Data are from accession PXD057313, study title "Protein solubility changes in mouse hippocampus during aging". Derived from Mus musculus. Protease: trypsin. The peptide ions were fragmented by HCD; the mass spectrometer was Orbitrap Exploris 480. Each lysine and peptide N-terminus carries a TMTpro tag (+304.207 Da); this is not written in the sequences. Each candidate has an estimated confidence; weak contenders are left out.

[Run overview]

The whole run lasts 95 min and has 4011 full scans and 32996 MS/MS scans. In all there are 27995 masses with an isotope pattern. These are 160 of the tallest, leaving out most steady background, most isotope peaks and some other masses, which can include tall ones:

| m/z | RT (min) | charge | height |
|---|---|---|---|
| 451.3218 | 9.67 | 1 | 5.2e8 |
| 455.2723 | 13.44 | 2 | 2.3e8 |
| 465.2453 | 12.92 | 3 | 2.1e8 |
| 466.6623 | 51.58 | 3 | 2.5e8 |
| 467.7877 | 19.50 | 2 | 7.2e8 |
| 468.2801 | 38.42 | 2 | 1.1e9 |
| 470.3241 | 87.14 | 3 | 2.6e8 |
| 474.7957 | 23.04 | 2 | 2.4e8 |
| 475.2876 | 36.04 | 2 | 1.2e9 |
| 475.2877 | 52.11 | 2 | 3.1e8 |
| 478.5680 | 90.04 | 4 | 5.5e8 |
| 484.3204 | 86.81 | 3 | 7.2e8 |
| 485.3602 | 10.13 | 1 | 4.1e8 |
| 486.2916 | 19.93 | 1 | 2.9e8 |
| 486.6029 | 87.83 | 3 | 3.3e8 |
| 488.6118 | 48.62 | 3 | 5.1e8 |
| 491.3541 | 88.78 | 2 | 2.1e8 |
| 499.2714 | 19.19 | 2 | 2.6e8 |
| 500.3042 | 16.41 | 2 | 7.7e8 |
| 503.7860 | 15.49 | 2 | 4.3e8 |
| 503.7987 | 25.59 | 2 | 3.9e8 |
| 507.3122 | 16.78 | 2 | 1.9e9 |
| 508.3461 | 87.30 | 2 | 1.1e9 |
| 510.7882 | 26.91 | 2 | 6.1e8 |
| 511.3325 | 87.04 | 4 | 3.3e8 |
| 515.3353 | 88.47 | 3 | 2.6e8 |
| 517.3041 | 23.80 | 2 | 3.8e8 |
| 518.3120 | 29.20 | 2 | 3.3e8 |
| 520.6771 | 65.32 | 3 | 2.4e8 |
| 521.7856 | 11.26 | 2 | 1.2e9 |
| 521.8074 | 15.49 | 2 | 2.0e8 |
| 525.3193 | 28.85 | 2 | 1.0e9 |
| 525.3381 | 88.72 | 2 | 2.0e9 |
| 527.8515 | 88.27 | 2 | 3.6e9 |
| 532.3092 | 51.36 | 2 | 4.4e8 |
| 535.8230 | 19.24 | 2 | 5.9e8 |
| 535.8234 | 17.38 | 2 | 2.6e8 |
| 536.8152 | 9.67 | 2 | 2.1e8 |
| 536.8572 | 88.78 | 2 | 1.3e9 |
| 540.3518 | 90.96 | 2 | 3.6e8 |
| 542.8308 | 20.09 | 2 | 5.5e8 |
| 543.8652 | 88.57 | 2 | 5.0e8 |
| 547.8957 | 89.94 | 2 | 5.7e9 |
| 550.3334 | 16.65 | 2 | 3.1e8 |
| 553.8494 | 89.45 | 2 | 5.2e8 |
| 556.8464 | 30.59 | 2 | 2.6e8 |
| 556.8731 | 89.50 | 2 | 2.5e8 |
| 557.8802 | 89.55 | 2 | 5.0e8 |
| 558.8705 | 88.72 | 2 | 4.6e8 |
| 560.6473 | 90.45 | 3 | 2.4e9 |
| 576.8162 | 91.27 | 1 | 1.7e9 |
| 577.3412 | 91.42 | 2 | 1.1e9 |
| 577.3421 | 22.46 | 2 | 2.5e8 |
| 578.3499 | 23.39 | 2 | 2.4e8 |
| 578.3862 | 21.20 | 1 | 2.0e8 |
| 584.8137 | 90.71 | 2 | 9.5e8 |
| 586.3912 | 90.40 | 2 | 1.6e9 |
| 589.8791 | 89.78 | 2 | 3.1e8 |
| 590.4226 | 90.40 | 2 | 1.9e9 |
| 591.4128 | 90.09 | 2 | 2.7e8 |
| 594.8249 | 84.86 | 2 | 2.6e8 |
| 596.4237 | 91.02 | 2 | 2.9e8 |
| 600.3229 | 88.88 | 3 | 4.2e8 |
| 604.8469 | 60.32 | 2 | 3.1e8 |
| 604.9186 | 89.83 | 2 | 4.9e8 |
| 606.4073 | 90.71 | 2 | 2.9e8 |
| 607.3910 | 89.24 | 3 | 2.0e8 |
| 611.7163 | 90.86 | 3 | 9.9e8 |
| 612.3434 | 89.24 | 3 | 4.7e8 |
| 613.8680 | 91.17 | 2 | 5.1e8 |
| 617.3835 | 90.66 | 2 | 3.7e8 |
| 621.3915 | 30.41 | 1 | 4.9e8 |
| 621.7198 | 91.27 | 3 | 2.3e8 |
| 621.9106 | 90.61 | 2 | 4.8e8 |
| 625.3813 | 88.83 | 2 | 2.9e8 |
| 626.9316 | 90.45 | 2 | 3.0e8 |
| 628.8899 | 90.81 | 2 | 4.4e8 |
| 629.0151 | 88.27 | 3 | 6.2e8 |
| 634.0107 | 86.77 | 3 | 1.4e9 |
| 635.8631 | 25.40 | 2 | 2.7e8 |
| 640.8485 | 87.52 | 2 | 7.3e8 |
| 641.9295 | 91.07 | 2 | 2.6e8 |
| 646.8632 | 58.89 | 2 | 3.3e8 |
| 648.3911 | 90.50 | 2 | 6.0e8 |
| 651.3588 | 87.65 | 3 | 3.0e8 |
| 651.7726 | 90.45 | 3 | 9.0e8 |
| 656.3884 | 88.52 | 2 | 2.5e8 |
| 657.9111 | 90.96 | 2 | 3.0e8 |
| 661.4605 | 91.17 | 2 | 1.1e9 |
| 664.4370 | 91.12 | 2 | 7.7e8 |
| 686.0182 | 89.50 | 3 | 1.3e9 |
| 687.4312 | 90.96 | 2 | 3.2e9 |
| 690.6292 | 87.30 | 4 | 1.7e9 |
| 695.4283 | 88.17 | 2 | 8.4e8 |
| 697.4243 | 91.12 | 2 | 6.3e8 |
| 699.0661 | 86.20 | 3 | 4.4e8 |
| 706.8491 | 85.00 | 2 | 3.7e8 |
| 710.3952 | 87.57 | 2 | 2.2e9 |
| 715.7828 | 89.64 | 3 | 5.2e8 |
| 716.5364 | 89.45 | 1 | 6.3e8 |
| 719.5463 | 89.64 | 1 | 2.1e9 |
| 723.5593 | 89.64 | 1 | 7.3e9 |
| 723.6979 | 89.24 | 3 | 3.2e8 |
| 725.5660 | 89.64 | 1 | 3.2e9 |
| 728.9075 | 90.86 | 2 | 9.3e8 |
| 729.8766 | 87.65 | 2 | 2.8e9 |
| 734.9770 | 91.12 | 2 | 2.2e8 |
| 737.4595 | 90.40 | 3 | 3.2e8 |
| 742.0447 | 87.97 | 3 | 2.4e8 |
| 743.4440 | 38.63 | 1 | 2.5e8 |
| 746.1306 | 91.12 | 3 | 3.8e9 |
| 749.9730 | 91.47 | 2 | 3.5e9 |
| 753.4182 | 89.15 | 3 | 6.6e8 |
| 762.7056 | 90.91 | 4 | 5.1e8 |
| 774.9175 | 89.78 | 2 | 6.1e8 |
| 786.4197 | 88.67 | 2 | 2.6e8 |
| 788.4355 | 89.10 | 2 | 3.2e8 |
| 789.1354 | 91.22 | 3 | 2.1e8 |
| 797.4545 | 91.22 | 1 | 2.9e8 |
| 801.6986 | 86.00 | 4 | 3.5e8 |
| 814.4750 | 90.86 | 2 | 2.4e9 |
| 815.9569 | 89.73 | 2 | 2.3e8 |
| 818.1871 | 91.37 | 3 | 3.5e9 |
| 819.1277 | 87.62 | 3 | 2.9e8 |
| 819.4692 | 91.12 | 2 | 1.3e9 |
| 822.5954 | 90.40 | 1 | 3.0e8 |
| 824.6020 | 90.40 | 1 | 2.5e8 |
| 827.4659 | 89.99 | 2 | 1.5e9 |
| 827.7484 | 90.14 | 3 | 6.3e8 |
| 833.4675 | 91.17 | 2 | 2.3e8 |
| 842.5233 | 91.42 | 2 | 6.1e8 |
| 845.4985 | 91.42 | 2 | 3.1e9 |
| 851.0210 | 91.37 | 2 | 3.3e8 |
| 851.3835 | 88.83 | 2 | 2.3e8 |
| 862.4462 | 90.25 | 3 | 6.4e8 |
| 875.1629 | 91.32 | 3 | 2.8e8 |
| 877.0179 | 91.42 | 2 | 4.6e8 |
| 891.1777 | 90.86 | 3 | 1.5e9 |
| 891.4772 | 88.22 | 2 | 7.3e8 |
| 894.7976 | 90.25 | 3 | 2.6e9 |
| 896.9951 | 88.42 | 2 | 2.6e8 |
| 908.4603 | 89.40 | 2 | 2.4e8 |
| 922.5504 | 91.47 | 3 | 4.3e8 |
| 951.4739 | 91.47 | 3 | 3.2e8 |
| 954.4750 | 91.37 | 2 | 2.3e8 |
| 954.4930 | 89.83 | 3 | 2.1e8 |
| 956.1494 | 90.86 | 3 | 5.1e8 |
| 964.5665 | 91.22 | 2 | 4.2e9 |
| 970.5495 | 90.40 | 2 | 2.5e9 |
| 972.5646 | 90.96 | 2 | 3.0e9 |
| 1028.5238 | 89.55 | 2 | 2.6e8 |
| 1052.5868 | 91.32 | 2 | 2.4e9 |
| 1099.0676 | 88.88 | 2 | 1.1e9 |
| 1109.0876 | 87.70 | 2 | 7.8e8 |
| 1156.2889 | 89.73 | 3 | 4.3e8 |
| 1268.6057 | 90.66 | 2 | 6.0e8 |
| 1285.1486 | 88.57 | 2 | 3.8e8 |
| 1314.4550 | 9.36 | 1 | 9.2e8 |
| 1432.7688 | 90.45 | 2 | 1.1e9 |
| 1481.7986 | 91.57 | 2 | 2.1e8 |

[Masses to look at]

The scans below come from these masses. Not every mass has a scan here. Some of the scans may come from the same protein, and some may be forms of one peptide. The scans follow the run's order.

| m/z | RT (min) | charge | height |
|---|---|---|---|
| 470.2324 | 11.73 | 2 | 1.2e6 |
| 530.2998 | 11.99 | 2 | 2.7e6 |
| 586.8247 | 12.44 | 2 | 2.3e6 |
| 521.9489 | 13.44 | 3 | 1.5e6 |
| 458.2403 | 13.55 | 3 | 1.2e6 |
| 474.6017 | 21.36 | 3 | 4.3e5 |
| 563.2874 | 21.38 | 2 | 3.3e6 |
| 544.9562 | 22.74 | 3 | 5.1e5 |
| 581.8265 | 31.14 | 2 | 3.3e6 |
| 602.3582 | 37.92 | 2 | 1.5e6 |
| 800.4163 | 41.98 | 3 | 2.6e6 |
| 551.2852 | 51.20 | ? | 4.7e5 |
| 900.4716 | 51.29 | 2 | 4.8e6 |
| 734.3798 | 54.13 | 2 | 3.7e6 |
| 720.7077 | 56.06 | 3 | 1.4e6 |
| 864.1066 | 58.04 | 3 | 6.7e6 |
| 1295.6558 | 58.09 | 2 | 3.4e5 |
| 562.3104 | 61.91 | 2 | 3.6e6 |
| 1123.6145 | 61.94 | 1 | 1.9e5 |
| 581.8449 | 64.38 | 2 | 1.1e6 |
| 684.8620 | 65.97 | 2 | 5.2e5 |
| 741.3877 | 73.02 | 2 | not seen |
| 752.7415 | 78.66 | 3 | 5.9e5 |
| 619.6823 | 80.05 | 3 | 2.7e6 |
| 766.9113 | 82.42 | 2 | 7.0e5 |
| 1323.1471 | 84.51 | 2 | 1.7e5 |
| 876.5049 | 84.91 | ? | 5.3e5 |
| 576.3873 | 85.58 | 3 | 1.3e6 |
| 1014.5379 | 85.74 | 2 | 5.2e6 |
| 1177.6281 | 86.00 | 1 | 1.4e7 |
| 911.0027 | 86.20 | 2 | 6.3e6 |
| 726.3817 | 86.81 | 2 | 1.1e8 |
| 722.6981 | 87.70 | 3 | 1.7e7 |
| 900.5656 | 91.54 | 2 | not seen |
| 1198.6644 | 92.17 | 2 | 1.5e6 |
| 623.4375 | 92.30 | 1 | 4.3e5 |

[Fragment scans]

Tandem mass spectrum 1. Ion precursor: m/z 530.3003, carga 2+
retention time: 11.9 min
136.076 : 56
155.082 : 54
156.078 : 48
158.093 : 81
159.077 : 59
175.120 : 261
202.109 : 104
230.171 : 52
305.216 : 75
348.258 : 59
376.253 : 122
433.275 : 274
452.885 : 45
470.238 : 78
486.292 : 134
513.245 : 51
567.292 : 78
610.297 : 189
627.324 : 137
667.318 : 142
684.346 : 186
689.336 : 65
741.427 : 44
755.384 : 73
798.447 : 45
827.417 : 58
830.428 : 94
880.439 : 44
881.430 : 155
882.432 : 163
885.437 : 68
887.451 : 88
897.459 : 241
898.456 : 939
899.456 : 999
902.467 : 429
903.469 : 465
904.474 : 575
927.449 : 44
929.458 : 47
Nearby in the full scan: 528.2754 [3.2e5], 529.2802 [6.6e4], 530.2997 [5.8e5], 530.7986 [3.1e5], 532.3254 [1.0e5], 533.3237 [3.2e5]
Likeliest peptide: AGPPGGGSR, probability 99%
Peak labels: y1 at 175.12, y7 at 627.32, y8 at 684.35, b1 at 376.25, b2 at 433.28, b6 at 741.43, b7 at 798.45, y1-17 at 158.09, y6-17 at 513.25, y7-17 at 610.30, y8-17 at 667.32, a1 at 348.26, whole tag at 305.22

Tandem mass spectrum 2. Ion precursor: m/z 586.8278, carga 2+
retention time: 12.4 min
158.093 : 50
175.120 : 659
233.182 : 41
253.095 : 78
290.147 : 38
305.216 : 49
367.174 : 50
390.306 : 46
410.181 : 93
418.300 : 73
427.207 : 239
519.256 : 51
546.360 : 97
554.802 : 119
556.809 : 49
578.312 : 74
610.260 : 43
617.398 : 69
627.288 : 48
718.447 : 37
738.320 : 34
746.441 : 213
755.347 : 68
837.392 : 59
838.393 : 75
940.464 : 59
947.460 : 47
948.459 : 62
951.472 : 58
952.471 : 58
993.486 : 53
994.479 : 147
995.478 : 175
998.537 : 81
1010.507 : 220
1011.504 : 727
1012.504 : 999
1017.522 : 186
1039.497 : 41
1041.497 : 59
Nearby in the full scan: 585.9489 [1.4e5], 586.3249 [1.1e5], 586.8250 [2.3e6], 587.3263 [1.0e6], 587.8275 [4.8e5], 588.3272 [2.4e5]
Likeliest peptide: LQAEHDR, probability 90%
Peak labels: y1 at 175.12, y2 at 290.15, y3 at 427.21, y5 at 627.29, y6 at 755.35, b1 at 418.30, b2 at 546.36, b3 at 617.40, b4 at 746.44, b6 at 998.54, y1-17 at 158.09, y3-17 at 410.18, y5-17 at 610.26, y6-17 at 738.32, a1 at 390.31, a4 at 718.45, p-17^2 at 578.31, whole tag at 305.22

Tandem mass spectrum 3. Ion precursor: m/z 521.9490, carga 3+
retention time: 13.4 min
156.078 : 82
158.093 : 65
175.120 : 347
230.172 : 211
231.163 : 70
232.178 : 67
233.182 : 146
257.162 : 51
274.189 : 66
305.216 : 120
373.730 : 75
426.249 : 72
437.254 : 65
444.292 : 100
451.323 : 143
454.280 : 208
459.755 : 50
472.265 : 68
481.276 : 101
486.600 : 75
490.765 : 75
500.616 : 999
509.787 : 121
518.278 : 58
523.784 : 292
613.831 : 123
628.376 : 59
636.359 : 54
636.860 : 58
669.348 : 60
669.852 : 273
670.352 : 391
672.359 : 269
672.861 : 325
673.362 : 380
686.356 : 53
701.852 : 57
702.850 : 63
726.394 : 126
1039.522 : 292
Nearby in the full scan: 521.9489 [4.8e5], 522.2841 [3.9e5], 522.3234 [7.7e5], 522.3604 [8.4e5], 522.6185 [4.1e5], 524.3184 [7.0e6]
Likeliest peptide: RPSEGSQPM(+15.99)VR, probability 99%
Peak labels: y1 at 175.12, y2 at 274.19, y4 at 518.28, b1^2 at 231.16, b6^2 at 459.76, b7^2 at 523.78, y1-17 at 158.09, y2-17 at 257.16, y4-64 at 454.28, y7-64 at 726.39, y10-64 at 1039.52, b3-17 at 628.38, b10-18^2 at 686.36, p-64^3 at 500.62, whole tag at 305.22

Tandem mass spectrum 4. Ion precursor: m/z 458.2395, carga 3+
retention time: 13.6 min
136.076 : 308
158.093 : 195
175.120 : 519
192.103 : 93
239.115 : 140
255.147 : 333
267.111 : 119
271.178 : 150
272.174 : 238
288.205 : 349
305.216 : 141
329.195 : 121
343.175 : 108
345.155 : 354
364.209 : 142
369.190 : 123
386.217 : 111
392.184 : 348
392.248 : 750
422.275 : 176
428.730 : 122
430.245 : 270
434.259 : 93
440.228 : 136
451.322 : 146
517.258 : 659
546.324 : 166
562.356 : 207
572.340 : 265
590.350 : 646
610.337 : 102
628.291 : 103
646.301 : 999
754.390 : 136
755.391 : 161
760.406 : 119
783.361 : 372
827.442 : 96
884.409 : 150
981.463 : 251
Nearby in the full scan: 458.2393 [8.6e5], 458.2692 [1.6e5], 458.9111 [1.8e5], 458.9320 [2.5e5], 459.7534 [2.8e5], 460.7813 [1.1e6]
Likeliest peptide: SPTHEMNPR, probability 99%
Peak labels: y1 at 175.12, y2 at 272.17, y3 at 386.22, y4 at 517.26, y5 at 646.30, y6 at 783.36, y6^2 at 392.18, y7 at 884.41, y8 at 981.46, b1 at 392.25, b3 at 590.35, b4^2 at 364.21, b5^2 at 428.73, y1-17 at 158.09, y2-17 at 255.15, y3-17 at 369.19, y5-18 at 628.29, b3-18 at 572.34, a3 at 562.36, int TH at 239.12, int HE at 267.11, whole tag at 305.22

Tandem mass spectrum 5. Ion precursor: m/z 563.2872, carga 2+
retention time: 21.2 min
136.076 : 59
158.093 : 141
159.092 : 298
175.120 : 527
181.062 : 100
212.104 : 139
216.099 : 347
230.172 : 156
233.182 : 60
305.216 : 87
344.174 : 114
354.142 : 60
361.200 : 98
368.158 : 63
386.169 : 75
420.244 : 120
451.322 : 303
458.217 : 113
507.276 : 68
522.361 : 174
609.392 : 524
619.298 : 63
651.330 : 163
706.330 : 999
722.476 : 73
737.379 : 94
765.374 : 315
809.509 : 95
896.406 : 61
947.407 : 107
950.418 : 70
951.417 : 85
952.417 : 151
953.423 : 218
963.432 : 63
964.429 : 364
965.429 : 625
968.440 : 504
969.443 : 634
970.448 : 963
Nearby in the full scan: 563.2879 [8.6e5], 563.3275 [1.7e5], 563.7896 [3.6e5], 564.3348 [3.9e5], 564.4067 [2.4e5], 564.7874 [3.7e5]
Likeliest peptide: DSSGNWR, probability 99%
Peak labels: y1 at 175.12, y2 at 361.20, y5 at 619.30, y6 at 706.33, b1 at 420.24, b2 at 507.28, b4 at 651.33, b5 at 765.37, y1-17 at 158.09, y2-17 at 344.17, y3-17 at 458.22, a5 at 737.38, imm W at 159.09, whole tag at 305.22

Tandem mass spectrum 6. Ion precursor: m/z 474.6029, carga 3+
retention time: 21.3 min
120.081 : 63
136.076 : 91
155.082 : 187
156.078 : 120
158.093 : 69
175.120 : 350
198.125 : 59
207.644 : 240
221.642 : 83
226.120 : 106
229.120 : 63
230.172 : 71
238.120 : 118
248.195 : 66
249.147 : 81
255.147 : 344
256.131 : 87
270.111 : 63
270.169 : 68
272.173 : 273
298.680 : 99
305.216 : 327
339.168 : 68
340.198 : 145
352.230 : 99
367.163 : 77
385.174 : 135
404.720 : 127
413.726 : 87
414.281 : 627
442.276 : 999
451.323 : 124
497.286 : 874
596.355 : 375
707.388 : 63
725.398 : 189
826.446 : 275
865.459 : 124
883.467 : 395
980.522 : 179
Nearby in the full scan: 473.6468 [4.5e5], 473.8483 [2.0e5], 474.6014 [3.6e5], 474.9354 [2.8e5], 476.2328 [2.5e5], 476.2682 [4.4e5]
Likeliest peptide: HPGTEVPQPR, probability 99%
Peak labels: y1 at 175.12, y2 at 272.17, y4 at 497.29, y4^2 at 249.15, y6 at 725.40, y8 at 883.47, y9 at 980.52, b1 at 442.28, b1^2 at 221.64, b2^2 at 270.17, b3 at 596.36, b3^2 at 298.68, b5 at 826.45, b5^2 at 413.73, y1-17 at 158.09, y2-17 at 255.15, y6-18 at 707.39, y8-18 at 865.46, b4-18^2 at 340.20, b5-18^2 at 404.72, a1 at 414.28, int PG at 155.08, int PQ-28 at 198.13, int PQ at 226.12, int EV at 229.12, int PGT-18 at 238.12, int PGT at 256.13, int PGTE at 385.17, whole tag at 305.22

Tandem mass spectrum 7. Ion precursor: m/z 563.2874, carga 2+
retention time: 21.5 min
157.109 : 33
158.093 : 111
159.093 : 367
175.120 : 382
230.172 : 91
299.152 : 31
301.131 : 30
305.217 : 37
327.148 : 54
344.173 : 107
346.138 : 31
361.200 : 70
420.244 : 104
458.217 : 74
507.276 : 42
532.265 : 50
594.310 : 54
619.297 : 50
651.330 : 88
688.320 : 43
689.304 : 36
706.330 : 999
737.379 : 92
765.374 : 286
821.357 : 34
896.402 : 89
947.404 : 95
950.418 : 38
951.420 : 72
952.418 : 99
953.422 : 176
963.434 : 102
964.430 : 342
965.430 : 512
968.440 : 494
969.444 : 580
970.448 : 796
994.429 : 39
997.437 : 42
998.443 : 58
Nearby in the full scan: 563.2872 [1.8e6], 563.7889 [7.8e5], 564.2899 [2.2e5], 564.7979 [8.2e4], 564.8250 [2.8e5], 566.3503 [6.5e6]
Same precursor as scan 5 and at about the same time. Recurring here: scan 5's b1, b2, b4, b5, y1, y2, y5 and y6.
Likeliest peptide: DSSGNWR, probability 99%
Peak labels: y1 at 175.12, y2 at 361.20, y4 at 532.27, y5 at 619.30, y6 at 706.33, b1 at 420.24, b2 at 507.28, b3 at 594.31, b4 at 651.33, b5 at 765.37, y1-18 at 157.11, y1-17 at 158.09, y2-17 at 344.17, y3-17 at 458.22, y6-18 at 688.32, y6-17 at 689.30, a5 at 737.38, int NW at 301.13, int SSGN at 346.14, imm W at 159.09, whole tag at 305.22

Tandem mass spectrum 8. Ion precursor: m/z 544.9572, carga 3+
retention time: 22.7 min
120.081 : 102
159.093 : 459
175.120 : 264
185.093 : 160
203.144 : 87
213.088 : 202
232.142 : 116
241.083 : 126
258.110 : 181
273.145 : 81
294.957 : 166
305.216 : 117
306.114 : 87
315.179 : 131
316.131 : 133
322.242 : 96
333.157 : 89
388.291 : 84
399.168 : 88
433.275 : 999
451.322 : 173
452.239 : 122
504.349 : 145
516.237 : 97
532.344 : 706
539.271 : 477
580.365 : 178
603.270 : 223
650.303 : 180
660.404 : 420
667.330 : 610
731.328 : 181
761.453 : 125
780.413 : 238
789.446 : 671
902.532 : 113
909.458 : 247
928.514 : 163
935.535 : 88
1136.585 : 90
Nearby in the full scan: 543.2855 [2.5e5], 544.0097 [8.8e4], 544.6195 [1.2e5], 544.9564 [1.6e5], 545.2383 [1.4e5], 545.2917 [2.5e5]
Likeliest peptide: QVQEIQSHM(+15.99)GR, probability 99%
Peak labels: y1 at 175.12, y2 at 232.14, y4 at 516.24, y5 at 603.27, y6 at 731.33, b1 at 433.28, b2 at 532.34, b3 at 660.40, b4 at 789.45, b5 at 902.53, y3-64 at 315.18, y4-64 at 452.24, y5-64 at 539.27, y6-64 at 667.33, y7-64 at 780.41, y8-64 at 909.46, y10-64 at 1136.59, a2 at 504.35, a4 at 761.45, int QE at 258.11, whole tag at 305.22

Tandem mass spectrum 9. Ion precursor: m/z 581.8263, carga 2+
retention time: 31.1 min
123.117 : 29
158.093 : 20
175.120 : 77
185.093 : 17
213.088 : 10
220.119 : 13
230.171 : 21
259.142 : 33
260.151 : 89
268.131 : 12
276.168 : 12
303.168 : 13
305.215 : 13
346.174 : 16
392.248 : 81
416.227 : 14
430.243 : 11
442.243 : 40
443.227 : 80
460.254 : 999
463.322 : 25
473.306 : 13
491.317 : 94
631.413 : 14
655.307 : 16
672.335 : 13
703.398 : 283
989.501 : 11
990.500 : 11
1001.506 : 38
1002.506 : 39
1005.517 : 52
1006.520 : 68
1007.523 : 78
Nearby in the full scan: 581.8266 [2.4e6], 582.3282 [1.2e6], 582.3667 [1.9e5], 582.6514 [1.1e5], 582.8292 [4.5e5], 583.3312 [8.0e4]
Likeliest peptide: SVPDPSTR, probability 99%
Peak labels: y1 at 175.12, y2 at 276.17, y4 at 460.25, y6 at 672.34, b1 at 392.25, b2 at 491.32, b4 at 703.40, y1-17 at 158.09, y2-17 at 259.14, y3-17 at 346.17, y4-18 at 442.24, y4-17 at 443.23, y6-17 at 655.31, b2-18 at 473.31, a2 at 463.32, int PS at 185.09, int PD at 213.09, whole tag at 305.22

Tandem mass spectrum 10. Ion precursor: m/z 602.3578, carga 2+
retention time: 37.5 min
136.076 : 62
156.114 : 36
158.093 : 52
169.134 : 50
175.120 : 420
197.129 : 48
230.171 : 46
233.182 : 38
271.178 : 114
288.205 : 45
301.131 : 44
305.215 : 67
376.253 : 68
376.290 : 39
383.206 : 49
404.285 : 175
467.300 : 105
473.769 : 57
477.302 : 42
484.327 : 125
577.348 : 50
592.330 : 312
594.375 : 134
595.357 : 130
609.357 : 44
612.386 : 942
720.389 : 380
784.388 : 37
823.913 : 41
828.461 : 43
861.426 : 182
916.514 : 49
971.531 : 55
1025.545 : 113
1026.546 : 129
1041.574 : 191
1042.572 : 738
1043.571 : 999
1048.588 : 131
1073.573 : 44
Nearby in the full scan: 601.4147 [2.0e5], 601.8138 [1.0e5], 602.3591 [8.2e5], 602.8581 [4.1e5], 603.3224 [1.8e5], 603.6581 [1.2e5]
Likeliest peptide: ATDQPVIR, probability 99%
Peak labels: y1 at 175.12, y2 at 288.21, y4 at 484.33, y5 at 612.39, y7 at 828.46, b1 at 376.25, b2 at 477.30, b3 at 592.33, b4 at 720.39, b6 at 916.51, y1-17 at 158.09, y2-17 at 271.18, y4-17 at 467.30, y5-17 at 595.36, int PV-28 at 169.13, int PV at 197.13, whole tag at 305.22

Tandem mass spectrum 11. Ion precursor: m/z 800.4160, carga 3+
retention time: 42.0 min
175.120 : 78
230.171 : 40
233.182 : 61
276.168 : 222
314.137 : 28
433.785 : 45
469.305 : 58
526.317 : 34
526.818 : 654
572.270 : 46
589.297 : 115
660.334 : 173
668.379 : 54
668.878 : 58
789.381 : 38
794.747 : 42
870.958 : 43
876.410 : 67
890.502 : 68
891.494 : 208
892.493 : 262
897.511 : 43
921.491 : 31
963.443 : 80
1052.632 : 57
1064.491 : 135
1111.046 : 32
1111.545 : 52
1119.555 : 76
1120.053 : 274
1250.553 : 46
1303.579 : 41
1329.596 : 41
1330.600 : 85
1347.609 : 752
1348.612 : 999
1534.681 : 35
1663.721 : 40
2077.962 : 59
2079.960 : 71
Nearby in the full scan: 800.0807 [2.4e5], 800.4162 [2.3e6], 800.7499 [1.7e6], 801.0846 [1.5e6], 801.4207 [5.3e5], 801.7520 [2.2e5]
Likeliest peptide: KEADPGETSSEAPSETR, probability 99%
Peak labels: y1 at 175.12, y2 at 276.17, y5 at 589.30, y6 at 660.33, y7 at 789.38, y8 at 876.41, y9 at 963.44, y10 at 1064.49, y12 at 1250.55, y13 at 1347.61, b2^2 at 433.79, b3^2 at 469.31, b4 at 1052.63, b4^2 at 526.82, b7^2 at 668.38, y5-17 at 572.27, y13-18 at 1329.60, p-17^3 at 794.75, int PSE at 314.14, b7^2+i at 668.88, y13+i at 1348.61

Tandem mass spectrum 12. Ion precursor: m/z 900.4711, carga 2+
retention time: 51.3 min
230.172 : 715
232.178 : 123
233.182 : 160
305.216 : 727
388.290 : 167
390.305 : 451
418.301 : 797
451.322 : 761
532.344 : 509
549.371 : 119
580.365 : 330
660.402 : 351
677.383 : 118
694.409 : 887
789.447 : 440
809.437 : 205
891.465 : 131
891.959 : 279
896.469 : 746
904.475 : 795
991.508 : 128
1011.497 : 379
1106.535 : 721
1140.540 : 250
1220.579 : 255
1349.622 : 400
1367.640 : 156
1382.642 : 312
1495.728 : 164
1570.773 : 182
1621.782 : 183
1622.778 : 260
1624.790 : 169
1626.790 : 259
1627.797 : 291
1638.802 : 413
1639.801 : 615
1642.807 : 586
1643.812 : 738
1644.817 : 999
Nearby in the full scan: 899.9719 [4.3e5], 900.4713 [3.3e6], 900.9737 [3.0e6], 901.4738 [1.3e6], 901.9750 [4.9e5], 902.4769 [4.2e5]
Likeliest peptide: LNQEDSDNEK, probability 99%
Peak labels: y1 at 451.32, y2 at 580.37, y3 at 694.41, y4 at 809.44, y5 at 896.47, y6 at 1011.50, y7 at 1140.54, y9 at 1382.64, b1 at 418.30, b2 at 532.34, b3 at 660.40, b4 at 789.45, b5 at 904.48, b6 at 991.51, b7 at 1106.54, b8 at 1220.58, b9 at 1349.62, y3-17 at 677.38, a1 at 390.31, p-18^2 at 891.47, p-17^2 at 891.96, whole tag at 305.22

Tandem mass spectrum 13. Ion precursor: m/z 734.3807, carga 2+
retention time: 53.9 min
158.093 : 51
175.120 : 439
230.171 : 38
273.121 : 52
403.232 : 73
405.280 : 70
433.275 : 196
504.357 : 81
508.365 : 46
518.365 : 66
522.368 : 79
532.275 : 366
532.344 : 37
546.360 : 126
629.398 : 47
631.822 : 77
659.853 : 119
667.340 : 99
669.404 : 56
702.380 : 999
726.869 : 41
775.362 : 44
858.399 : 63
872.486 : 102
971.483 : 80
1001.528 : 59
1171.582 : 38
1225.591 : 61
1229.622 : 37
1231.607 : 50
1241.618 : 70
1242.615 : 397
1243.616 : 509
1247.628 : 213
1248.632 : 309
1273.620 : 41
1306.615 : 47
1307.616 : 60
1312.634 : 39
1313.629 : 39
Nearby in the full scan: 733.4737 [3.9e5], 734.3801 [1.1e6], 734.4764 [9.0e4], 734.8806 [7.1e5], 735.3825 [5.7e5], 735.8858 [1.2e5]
Likeliest peptide: QLM(+15.99)QDELDR, probability 99%
Peak labels: y1 at 175.12, y3 at 403.23, y4 at 532.28, y6 at 775.36, b1 at 433.28, b2 at 546.36, y1-17 at 158.09, y2-17 at 273.12, y7-64 at 858.40, y8-64 at 971.48, b3-64 at 629.40, b5-64 at 872.49, b6-64 at 1001.53, a1 at 405.28, a2 at 518.37, p-64^2 at 702.38

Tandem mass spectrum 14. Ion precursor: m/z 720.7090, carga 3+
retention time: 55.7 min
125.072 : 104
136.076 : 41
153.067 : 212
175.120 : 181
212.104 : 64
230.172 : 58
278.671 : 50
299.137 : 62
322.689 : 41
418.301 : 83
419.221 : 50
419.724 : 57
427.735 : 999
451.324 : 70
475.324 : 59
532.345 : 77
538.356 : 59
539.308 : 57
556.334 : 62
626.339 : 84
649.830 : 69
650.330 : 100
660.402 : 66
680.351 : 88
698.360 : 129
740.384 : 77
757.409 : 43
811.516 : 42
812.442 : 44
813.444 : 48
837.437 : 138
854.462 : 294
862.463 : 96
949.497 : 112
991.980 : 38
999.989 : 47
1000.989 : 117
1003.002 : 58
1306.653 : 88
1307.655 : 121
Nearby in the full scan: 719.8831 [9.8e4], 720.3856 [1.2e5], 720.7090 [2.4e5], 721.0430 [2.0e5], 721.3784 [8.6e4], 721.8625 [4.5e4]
Likeliest peptide: LNQSDSIEDPNSPAGRR, probability 99%
Peak labels: y1 at 175.12, y5 at 556.33, y5^2 at 278.67, y7 at 757.41, y8 at 854.46, y8^2 at 427.74, y12^2 at 649.83, b1 at 418.30, b2 at 532.35, b3 at 660.40, b5 at 862.46, b6 at 949.50, b9 at 1306.65, y5-17 at 539.31, y6-17 at 626.34, y7-17 at 740.38, y8-17 at 837.44, y8-17^2 at 419.22, int PN at 212.10, int PNS at 299.14, y12^2+i at 650.33, b9+i at 1307.66

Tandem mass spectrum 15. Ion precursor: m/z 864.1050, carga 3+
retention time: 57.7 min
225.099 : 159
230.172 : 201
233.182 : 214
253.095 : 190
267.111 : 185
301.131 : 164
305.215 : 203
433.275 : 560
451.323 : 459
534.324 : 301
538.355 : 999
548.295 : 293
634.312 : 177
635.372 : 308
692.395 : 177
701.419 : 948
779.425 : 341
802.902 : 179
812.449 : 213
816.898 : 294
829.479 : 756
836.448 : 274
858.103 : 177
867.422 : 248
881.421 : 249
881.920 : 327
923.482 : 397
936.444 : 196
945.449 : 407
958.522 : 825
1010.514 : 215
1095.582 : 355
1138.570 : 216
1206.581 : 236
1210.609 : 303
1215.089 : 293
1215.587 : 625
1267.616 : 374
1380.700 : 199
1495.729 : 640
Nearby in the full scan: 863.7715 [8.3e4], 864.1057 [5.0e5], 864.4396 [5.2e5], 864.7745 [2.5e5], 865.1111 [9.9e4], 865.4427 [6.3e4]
Likeliest peptide: QTTGSGSSQELDHEQYSK, probability 99%
Peak labels: y1 at 451.32, y2 at 538.36, y3 at 701.42, y4 at 829.48, y5 at 958.52, y6 at 1095.58, y6^2 at 548.30, y7 at 1210.61, b1 at 433.28, b2 at 534.32, b3 at 635.37, b4 at 692.40, b5 at 779.43, b6 at 836.45, b7 at 923.48, b8 at 1010.51, b9 at 1138.57, b10 at 1267.62, b11 at 1380.70, b12 at 1495.73, b13^2 at 816.90, b14^2 at 881.42, b15^2 at 945.45, y4-17 at 812.45, b15-18^2 at 936.44, p-18^3 at 858.10, int DH-28 at 225.10, int DH at 253.10, int HE at 267.11, whole tag at 305.22, b14^2+i at 881.92

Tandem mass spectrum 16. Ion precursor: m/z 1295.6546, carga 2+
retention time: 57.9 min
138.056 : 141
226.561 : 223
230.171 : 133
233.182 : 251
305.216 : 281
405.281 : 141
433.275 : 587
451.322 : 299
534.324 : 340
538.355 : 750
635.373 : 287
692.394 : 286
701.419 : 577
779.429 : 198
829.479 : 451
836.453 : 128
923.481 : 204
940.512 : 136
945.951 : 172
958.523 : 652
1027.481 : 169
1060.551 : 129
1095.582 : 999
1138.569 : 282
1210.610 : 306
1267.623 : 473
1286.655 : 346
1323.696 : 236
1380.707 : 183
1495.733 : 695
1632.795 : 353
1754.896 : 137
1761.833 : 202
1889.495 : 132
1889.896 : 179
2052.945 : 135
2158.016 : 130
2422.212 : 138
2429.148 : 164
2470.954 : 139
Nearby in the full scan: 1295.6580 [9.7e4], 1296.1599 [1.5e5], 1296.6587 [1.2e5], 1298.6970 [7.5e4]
The same neutral mass as scan 15, in a different charge state and at about the same time. The peaks in common include that scan's b12, y1, y2, y3, y4, y5, y6 and y7.
Likeliest peptide: QTTGSGSSQELDHEQYSK, probability 99%
Peak labels: y1 at 451.32, y2 at 538.36, y3 at 701.42, y4 at 829.48, y5 at 958.52, y6 at 1095.58, y7 at 1210.61, y8 at 1323.70, b1 at 433.28, b2 at 534.32, b3 at 635.37, b4 at 692.39, b5 at 779.43, b6 at 836.45, b7 at 923.48, b9 at 1138.57, b10 at 1267.62, b11 at 1380.71, b12 at 1495.73, b13 at 1632.80, b14 at 1761.83, b15 at 1889.90, b16 at 2052.95, y5-18 at 940.51, a1 at 405.28, p-18^2 at 1286.66, whole tag at 305.22

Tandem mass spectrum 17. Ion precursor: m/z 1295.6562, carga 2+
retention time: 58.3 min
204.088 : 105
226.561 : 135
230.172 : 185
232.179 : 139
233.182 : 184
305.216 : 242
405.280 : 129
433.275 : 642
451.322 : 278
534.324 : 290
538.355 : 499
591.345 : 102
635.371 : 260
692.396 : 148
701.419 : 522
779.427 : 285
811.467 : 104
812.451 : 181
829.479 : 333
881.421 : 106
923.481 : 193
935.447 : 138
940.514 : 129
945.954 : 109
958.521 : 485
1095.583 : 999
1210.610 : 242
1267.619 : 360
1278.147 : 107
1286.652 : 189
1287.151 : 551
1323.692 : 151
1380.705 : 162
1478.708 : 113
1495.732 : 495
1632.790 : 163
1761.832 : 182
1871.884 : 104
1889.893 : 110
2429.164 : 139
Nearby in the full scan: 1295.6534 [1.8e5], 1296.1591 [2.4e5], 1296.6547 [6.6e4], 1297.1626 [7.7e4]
Same precursor as scan 16 and at about the same time. Recurring here: that scan's y1, y2, y3, y4, y5, y6, y7 and y8.
Likeliest peptide: QTTGSGSSQELDHEQYSK, probability 99%
Peak labels: y1 at 451.32, y2 at 538.36, y3 at 701.42, y4 at 829.48, y5 at 958.52, y6 at 1095.58, y7 at 1210.61, y8 at 1323.69, b1 at 433.28, b2 at 534.32, b3 at 635.37, b4 at 692.40, b5 at 779.43, b7 at 923.48, b10 at 1267.62, b11 at 1380.71, b12 at 1495.73, b13 at 1632.79, b14 at 1761.83, b14^2 at 881.42, b15 at 1889.89, y4-18 at 811.47, y4-17 at 812.45, y5-18 at 940.51, b12-17 at 1478.71, b15-18 at 1871.88, a1 at 405.28, p-18^2 at 1286.65, p-17^2 at 1287.15, whole tag at 305.22

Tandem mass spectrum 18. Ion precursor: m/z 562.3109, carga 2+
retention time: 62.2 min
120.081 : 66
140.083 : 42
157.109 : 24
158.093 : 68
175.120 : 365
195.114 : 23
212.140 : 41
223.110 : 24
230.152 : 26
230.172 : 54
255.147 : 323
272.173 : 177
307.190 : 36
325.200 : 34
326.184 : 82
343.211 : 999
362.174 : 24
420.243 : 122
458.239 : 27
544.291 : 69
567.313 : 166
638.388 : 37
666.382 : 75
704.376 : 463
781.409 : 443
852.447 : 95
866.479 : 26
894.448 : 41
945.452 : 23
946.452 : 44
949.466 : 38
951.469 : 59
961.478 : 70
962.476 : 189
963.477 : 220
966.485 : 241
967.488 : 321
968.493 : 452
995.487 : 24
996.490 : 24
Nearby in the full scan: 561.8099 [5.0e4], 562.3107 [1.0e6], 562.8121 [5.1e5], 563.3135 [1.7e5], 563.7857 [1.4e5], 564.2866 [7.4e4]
Likeliest peptide: DFVDAPR, probability 99%
Peak labels: y1 at 175.12, y2 at 272.17, y3 at 343.21, y4 at 458.24, y6 at 704.38, b1 at 420.24, b2 at 567.31, b3 at 666.38, b4 at 781.41, b5 at 852.45, y1-18 at 157.11, y1-17 at 158.09, y2-17 at 255.15, y3-18 at 325.20, y3-17 at 326.18, a3 at 638.39, int FVD at 362.17, imm F at 120.08

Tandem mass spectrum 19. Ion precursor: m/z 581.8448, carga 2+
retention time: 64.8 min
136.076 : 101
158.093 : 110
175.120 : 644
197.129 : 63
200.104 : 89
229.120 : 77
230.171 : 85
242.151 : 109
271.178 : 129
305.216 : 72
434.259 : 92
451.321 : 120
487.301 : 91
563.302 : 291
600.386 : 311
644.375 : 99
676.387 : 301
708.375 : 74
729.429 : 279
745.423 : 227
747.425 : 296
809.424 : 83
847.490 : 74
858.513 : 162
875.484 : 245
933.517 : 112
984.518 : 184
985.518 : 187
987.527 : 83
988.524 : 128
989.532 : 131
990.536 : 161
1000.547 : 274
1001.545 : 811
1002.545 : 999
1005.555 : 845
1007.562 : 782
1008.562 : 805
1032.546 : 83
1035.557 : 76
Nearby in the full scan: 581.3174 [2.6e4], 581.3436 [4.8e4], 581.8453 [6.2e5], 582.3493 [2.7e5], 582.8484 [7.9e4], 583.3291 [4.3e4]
Likeliest peptide: EELAQIR, probability 85%; else EELAQLR, probability 15%
Mass alone cannot separate the I and L versions.
Peak labels, assuming the first: y1 at 175.12, y4 at 487.30, y5 at 600.39, y6 at 729.43, b1 at 434.26, b2 at 563.30, b3 at 676.39, b4 at 747.43, b5 at 875.48, y1-17 at 158.09, y2-17 at 271.18, a5 at 847.49, whole tag at 305.22

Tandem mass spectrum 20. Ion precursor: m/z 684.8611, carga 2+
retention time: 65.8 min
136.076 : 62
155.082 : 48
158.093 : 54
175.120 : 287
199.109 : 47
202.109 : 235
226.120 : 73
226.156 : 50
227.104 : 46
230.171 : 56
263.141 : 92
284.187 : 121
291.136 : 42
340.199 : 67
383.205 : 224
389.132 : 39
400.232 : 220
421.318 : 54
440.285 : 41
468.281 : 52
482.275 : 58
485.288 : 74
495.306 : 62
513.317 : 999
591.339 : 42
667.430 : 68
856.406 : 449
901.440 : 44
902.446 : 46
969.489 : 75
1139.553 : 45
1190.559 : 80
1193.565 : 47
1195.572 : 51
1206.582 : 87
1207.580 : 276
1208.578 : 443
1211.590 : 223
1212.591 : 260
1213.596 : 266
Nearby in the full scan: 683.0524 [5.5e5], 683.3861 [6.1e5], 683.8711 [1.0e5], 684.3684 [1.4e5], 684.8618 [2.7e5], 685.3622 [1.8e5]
Likeliest peptide: YSEGDLPGAR, probability 90%
Peak labels: y1 at 175.12, y4 at 400.23, y5 at 513.32, y9 at 901.44, b1 at 468.28, b5 at 856.41, b6 at 969.49, y1-17 at 158.09, y4-17 at 383.21, a1 at 440.29, int PG at 155.08, int PGA at 226.12, int SEGD at 389.13, imm Y at 136.08, y9+i at 902.45

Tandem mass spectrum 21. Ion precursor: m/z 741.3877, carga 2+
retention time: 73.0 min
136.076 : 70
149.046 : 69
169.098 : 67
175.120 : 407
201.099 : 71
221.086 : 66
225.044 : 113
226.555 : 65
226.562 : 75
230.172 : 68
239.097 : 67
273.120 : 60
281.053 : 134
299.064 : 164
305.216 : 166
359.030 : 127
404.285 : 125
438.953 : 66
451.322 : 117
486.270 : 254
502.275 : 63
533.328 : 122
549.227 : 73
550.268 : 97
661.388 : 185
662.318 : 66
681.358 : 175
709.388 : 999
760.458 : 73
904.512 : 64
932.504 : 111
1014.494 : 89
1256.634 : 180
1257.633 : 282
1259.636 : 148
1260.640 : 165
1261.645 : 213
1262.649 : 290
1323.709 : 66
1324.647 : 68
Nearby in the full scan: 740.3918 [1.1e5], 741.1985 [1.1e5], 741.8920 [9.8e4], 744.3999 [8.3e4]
Likeliest peptide: VEQVGDM(+15.99)IDR, probability 99%
Peak labels: y1 at 175.12, y4 at 550.27, b1 at 404.29, b2 at 533.33, b3 at 661.39, b4 at 760.46, b6 at 932.50, y2-17 at 273.12, y4-64 at 486.27, y9-64 at 1014.49, a6 at 904.51, p-64^2 at 709.39, whole tag at 305.22

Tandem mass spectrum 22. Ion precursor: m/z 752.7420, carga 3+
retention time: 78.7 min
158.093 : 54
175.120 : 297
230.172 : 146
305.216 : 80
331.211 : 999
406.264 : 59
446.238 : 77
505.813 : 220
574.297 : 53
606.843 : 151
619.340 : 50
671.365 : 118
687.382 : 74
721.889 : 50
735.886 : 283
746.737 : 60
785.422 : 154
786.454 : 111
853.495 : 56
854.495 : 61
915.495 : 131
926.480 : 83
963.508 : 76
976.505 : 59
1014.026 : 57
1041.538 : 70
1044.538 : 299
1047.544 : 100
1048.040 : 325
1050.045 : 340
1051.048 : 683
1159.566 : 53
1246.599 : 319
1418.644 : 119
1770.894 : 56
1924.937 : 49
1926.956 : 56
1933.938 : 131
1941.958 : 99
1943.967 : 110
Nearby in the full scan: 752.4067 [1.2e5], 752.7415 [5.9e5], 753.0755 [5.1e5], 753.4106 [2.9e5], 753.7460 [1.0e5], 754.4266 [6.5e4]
Likeliest peptide: TKGDSDEEVIQDGVR, probability 99%
Peak labels: y1 at 175.12, y3 at 331.21, y4 at 446.24, y5 at 574.30, y6 at 687.38, y7 at 786.45, y8 at 915.50, y9 at 1044.54, y10 at 1159.57, y11 at 1246.60, y13 at 1418.64, b1 at 406.26, b4^2 at 505.81, b6^2 at 606.84, b7^2 at 671.37, b8^2 at 735.89, b9^2 at 785.42, b12^2 at 963.51, y1-17 at 158.09, p-18^3 at 746.74, whole tag at 305.22

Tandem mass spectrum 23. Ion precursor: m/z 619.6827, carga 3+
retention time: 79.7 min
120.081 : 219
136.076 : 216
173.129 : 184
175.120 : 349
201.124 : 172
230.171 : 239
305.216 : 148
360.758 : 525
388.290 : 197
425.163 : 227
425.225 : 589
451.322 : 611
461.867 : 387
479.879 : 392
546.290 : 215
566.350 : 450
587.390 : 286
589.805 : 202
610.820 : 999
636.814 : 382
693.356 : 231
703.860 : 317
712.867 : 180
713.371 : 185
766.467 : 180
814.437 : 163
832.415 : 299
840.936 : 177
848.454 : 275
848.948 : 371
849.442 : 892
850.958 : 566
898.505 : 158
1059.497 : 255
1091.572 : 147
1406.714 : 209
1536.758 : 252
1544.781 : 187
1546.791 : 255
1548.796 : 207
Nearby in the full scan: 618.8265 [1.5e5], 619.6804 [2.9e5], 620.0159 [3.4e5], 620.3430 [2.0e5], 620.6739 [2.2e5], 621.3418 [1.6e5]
Likeliest peptide: DRGTDLESLDK, probability 99%
Peak labels: y1 at 451.32, y2 at 566.35, y4 at 766.47, b5 at 849.44, b5^2 at 425.23, b7 at 1091.57, b7^2 at 546.29, b8^2 at 589.81, b10 at 1406.71, b10^2 at 703.86, b5-17 at 832.42, whole tag at 305.22

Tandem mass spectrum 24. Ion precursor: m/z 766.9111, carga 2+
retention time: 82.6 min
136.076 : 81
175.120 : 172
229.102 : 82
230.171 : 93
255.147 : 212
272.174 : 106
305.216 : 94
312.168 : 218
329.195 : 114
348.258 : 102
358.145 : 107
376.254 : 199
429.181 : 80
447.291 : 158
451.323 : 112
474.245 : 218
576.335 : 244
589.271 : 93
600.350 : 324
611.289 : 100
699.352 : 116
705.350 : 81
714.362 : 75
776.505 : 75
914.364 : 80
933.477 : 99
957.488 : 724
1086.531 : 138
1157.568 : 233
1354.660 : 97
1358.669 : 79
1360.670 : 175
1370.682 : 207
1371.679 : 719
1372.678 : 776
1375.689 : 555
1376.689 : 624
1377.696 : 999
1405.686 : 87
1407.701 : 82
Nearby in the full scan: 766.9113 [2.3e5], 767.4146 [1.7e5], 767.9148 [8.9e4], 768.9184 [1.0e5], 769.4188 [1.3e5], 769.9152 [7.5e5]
Likeliest peptide: AAEPMEASLGPR, probability 99%
Peak labels: y1 at 175.12, y2 at 272.17, y3 at 329.20, y6 at 600.35, y9 at 957.49, y10 at 1086.53, y11 at 1157.57, b1 at 376.25, b2 at 447.29, b3 at 576.34, b6 at 933.48, y2-17 at 255.15, y3-17 at 312.17, a1 at 348.26, int EPM at 358.15, int AEPM at 429.18, whole tag at 305.22

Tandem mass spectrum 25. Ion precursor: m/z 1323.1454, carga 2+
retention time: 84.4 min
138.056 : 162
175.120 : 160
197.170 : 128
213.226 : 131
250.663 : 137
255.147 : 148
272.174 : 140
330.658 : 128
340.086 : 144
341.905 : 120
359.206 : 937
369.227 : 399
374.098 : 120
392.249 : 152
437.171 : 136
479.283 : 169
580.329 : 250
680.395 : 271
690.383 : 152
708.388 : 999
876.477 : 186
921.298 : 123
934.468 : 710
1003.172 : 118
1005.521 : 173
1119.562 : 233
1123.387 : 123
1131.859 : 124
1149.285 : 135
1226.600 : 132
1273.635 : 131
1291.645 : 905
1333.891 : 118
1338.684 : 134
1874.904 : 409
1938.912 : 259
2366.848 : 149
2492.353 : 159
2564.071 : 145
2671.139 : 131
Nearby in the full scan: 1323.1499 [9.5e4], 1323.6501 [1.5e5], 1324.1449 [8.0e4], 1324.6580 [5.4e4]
Likeliest peptide: SSTQPAENSSVAM(+15.99)TPTYVDSPR, probability 99%
Peak labels: y1 at 175.12, y2 at 272.17, y3 at 359.21, y8 at 934.47, b1 at 392.25, b2 at 479.28, b3 at 580.33, b4 at 708.39, b6 at 876.48, b7 at 1005.52, b8 at 1119.56, y2-17 at 255.15, b4-18 at 690.38, a4 at 680.40

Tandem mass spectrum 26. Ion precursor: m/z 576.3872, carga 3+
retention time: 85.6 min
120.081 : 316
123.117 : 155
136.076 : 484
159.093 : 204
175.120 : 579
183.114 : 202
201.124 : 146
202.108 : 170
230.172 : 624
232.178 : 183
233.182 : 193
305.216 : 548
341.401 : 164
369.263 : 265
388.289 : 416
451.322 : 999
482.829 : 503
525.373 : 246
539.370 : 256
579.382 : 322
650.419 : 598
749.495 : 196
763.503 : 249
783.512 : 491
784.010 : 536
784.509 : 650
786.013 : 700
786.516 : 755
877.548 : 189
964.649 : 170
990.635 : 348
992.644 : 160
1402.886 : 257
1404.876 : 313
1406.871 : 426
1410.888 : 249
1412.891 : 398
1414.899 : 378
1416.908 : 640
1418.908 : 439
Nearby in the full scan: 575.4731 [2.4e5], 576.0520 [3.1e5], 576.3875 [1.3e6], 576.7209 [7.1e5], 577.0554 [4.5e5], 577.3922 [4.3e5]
Likeliest peptide: KLNLAQK, probability 99%
Peak labels: y1 at 451.32, y2 at 579.38, y3 at 650.42, y4 at 763.50, y5 at 877.55, y6 at 990.64, b1^2 at 369.26, b3 at 964.65, b3^2 at 482.83, b4^2 at 539.37, whole tag at 305.22

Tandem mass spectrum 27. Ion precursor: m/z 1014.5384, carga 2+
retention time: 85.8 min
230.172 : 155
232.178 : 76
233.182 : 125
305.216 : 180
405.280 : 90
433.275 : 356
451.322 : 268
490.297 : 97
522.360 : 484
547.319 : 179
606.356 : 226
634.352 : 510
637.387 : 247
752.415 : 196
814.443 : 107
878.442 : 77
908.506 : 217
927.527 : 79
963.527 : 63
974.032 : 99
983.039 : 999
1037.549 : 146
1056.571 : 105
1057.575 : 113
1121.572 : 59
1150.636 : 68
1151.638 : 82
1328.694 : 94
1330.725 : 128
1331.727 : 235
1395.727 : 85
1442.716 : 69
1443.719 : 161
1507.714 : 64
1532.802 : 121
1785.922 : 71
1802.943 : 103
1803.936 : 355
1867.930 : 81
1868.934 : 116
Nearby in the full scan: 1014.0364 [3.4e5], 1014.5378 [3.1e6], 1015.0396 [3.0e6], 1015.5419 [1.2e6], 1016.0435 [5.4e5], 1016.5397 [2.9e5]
Likeliest peptide: QGGSPM(+15.99)IEGVDDAK, probability 99%
Peak labels: y1 at 451.32, y2 at 522.36, y3 at 637.39, y4 at 752.42, y6 at 908.51, y7 at 1037.55, y8 at 1150.64, b1 at 433.28, b2 at 490.30, b3 at 547.32, b4 at 634.35, b6 at 878.44, y10-64 at 1330.73, b6-64 at 814.44, b7-64 at 927.53, b8-64 at 1056.57, b12-64 at 1442.72, a1 at 405.28, a4 at 606.36, whole tag at 305.22, b8-64+i at 1057.58, y8+i at 1151.64

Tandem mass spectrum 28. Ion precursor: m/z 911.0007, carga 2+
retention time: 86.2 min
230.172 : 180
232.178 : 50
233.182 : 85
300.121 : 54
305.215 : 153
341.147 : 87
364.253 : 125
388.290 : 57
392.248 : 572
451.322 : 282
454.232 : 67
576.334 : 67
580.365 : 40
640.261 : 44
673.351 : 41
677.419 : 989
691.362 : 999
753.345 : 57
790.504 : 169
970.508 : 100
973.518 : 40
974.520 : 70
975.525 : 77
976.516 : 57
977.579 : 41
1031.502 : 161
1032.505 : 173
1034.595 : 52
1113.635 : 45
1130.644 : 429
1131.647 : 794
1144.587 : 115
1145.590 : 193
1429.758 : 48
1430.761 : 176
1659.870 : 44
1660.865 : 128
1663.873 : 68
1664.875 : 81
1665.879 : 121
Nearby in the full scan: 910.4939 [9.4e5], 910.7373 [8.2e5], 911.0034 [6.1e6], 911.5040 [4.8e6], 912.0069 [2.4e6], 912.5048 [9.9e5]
Likeliest peptide: SPSDPGGELPEK, probability 99%
Peak labels: y1 at 451.32, y2 at 580.37, y3 at 677.42, y4 at 790.50, y8 at 1130.64, y11 at 1429.76, b1 at 392.25, b3 at 576.33, b4 at 691.36, b8 at 1031.50, b9 at 1144.59, b4-18 at 673.35, a1 at 364.25, int PSD at 300.12, int PGGE at 341.15, int PGGEL at 454.23, whole tag at 305.22, b8+i at 1032.51

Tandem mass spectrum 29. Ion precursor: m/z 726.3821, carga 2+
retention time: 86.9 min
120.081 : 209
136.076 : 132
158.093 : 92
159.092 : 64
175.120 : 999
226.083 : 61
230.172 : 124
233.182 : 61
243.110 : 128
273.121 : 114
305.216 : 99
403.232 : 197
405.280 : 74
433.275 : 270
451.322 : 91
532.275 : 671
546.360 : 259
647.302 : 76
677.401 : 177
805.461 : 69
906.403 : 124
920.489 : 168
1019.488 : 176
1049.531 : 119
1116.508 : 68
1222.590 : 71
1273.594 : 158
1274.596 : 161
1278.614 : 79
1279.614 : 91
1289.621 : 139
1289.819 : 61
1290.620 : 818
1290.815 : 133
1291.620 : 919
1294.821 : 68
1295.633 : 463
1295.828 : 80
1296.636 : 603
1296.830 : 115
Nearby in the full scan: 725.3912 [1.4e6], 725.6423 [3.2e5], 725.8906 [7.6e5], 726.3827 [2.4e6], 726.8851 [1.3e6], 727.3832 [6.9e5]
Relative to scan 13, the neutral mass is about 16.00 Da lighter. The peaks in common include that scan's b1, b2, y1, y3 and y4.
Likeliest peptide: QLMQDELDR, probability 99%
Peak labels: y1 at 175.12, y3 at 403.23, y4 at 532.28, y5 at 647.30, y7 at 906.40, y8 at 1019.49, b1 at 433.28, b2 at 546.36, b3 at 677.40, b4 at 805.46, b5 at 920.49, b6 at 1049.53, y1-17 at 158.09, y2-17 at 273.12, a1 at 405.28, whole tag at 305.22

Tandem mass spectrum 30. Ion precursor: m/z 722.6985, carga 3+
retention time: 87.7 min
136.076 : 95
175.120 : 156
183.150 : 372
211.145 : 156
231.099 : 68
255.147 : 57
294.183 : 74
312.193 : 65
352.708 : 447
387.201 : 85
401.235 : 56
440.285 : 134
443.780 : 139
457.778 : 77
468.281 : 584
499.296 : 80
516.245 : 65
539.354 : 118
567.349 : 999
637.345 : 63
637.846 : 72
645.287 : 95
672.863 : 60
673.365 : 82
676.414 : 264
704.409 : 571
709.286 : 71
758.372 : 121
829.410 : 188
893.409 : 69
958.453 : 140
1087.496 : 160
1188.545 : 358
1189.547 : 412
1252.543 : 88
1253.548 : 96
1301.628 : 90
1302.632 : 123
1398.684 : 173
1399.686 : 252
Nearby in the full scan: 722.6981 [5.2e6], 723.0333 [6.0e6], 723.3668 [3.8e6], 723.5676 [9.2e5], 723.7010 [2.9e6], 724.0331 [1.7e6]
Likeliest peptide: YVHPLTEEAIEEM(+15.99)ER, probability 99%
Peak labels: y1 at 175.12, y5 at 709.29, y7 at 893.41, y10 at 1252.54, b1 at 468.28, b2 at 567.35, b3 at 704.41, b3^2 at 352.71, b4^2 at 401.24, b5^2 at 457.78, b8^2 at 637.35, b9^2 at 672.86, y3-64 at 387.20, y4-64 at 516.25, y5-64 at 645.29, y6-64 at 758.37, y7-64 at 829.41, y8-64 at 958.45, y9-64 at 1087.50, y10-64 at 1188.55, y11-64 at 1301.63, y12-64 at 1398.68, b6-18^2 at 499.30, a1 at 440.29, a2 at 539.35, a3 at 676.41, int PL-28 at 183.15, int PL at 211.15, int TE at 231.10, int PLT-18 at 294.18, int PLT at 312.19, imm Y at 136.08, b8^2+i at 637.85, b9^2+i at 673.37, y10-64+i at 1189.55, y10+i at 1253.55, y11-64+i at 1302.63, y12-64+i at 1399.69

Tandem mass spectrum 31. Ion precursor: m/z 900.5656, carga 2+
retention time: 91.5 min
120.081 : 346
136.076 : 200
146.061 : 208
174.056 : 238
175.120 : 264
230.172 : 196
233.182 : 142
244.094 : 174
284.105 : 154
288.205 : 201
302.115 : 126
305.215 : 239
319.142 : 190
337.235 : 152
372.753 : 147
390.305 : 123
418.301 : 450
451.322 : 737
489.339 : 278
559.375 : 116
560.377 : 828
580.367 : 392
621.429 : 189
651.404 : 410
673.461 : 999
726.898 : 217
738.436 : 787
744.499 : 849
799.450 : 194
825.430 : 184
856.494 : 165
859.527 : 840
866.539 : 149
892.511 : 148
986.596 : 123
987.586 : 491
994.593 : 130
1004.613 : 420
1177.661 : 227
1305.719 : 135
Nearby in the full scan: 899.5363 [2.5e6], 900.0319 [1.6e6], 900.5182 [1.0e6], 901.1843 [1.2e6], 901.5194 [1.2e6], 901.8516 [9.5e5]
Likeliest peptide: LFTAESLIGLK, probability 60%; else other, probability 40%
Peak labels: y1 at 451.32, y3 at 621.43, b1 at 418.30, a1 at 390.31, imm F at 120.08, whole tag at 305.22

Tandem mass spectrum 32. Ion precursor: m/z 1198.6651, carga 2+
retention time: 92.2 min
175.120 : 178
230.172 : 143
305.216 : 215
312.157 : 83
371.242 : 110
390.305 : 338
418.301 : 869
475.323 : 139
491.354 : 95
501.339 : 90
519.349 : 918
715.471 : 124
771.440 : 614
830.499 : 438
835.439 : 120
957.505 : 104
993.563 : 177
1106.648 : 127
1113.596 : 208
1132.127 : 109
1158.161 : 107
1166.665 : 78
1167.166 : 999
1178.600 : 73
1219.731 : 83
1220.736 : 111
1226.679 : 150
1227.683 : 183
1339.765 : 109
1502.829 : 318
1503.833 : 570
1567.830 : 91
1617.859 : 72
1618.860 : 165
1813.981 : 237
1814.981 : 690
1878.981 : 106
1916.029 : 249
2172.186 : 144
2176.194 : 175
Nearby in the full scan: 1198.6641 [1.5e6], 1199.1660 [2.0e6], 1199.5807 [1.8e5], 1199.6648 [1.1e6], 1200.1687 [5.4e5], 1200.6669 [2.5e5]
Likeliest peptide: LTPVDYLLGVADLTGELM(+15.99)R, probability 99%
Peak labels: y1 at 175.12, y7 at 835.44, b1 at 418.30, b2 at 519.35, b4 at 715.47, b5 at 830.50, b6 at 993.56, b7 at 1106.65, b8 at 1219.73, y3-64 at 371.24, y7-64 at 771.44, y9-64 at 957.51, y11-64 at 1113.60, y12-64 at 1226.68, y13-64 at 1339.77, y14-64 at 1502.83, y15-64 at 1617.86, y17-64 at 1813.98, b2-18 at 501.34, a1 at 390.31, a2 at 491.35, p-64^2 at 1166.67, int PVD at 312.16, whole tag at 305.22, b8+i at 1220.74, y12-64+i at 1227.68, y14-64+i at 1503.83

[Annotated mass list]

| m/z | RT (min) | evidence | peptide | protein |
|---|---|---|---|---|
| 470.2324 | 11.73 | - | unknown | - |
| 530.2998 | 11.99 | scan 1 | AGPPGGGSR | Cpsf6 |
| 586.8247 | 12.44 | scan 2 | LQAEHDR | Erc2 |
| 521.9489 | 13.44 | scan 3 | RPSEGSQPM(+15.99)VR | Camsap1 |
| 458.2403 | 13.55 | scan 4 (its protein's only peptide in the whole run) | SPTHEMNPR | Opalin (rests on one peptide) |
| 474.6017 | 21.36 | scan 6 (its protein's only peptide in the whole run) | HPGTEVPQPR | Zfyve9 (rests on one peptide) |
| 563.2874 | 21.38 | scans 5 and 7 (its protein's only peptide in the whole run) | DSSGNWR | Ntaq1 (rests on one peptide) |
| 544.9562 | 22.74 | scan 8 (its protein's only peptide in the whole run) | QVQEIQSHM(+15.99)GR | Gosr2 (rests on one peptide) |
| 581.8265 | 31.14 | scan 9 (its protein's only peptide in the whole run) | SVPDPSTR | Tmem109 (rests on one peptide) |
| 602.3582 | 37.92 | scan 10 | ATDQPVIR | Rims1 |
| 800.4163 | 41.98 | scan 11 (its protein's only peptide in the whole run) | KEADPGETSSEAPSETR | Plcb1 (rests on one peptide) |
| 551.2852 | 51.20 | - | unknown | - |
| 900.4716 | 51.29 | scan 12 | LNQEDSDNEK | Hook3 |
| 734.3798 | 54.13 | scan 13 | QLM(+15.99)QDELDR | Myo5a |
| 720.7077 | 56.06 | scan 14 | LNQSDSIEDPNSPAGRR | Hook3 |
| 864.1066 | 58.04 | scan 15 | QTTGSGSSQELDHEQYSK | Rims1 |
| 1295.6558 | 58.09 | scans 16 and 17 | QTTGSGSSQELDHEQYSK | Rims1 |
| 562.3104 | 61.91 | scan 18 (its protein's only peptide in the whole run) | DFVDAPR | Sacm1l (rests on one peptide) |
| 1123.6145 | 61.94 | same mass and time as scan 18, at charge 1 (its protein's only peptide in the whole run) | DFVDAPR | Sacm1l (rests on one peptide) |
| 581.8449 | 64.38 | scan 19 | EELAQIR | Nub1 |
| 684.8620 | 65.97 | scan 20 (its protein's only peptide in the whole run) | YSEGDLPGAR | Ift70b (or a close relative) (rests on one peptide) |
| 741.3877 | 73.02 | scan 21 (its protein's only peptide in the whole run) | VEQVGDM(+15.99)IDR | Exoc7 (rests on one peptide) |
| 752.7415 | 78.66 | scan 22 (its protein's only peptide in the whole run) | TKGDSDEEVIQDGVR | Isca1 (rests on one peptide) |
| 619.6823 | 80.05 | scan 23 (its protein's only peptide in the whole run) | DRGTDLESLDK | Yme1l1 (rests on one peptide) |
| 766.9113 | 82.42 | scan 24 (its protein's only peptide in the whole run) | AAEPMEASLGPR | Txndc15 (rests on one peptide) |
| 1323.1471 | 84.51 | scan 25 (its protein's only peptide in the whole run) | SSTQPAENSSVAM(+15.99)TPTYVDSPR | Depdc5 (rests on one peptide) |
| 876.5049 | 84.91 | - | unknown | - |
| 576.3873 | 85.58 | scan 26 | KLNLAQK | Nub1 |
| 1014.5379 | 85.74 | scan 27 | QGGSPM(+15.99)IEGVDDAK | Myo5a |
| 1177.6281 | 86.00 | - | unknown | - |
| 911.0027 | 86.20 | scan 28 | SPSDPGGELPEK | Camsap1 |
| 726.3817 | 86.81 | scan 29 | QLMQDELDR | Myo5a |
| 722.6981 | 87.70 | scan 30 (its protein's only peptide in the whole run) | YVHPLTEEAIEEM(+15.99)ER | Fech (rests on one peptide) |
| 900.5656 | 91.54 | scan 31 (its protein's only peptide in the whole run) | LFTAESLIGLK (uncertain) | Arcn1, if the peptide is right (rests on one peptide) |
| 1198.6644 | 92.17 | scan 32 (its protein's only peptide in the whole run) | LTPVDYLLGVADLTGELM(+15.99)R | Tsnax (rests on one peptide) |
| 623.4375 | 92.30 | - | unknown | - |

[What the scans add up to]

- Scans 3 and 28: 2 peptides of Calmodulin-regulated spectrin-associated protein 1 (Camsap1, A2AHC3). These scans cover residues 624-634 and 1133-1144 of its 1581 residues.
- Scans 10, 15, 16 and 17: 2 peptides of Regulating synaptic membrane exocytosis protein 1 (Rims1, Q99NE5). These scans cover residues 972-979 and 1075-1092 of its 1463 residues.
- Scans 12 and 14: 2 peptides of Protein Hook homolog 3 (Hook3, Q8BUK6). These scans cover residues 227-243 and 479-488 of its 718 residues.
- Scans 13, 27 and 29: 2 peptides of Unconventional myosin-Va (Myo5a, Q99104). These scans cover residues 290-303 and 1170-1178 of its 1853 residues.
- Scans 19 and 26: 2 peptides of NEDD8 ultimate buster 1 (Nub1, P54729). These scans cover residues 305-311 and 415-421 of its 614 residues.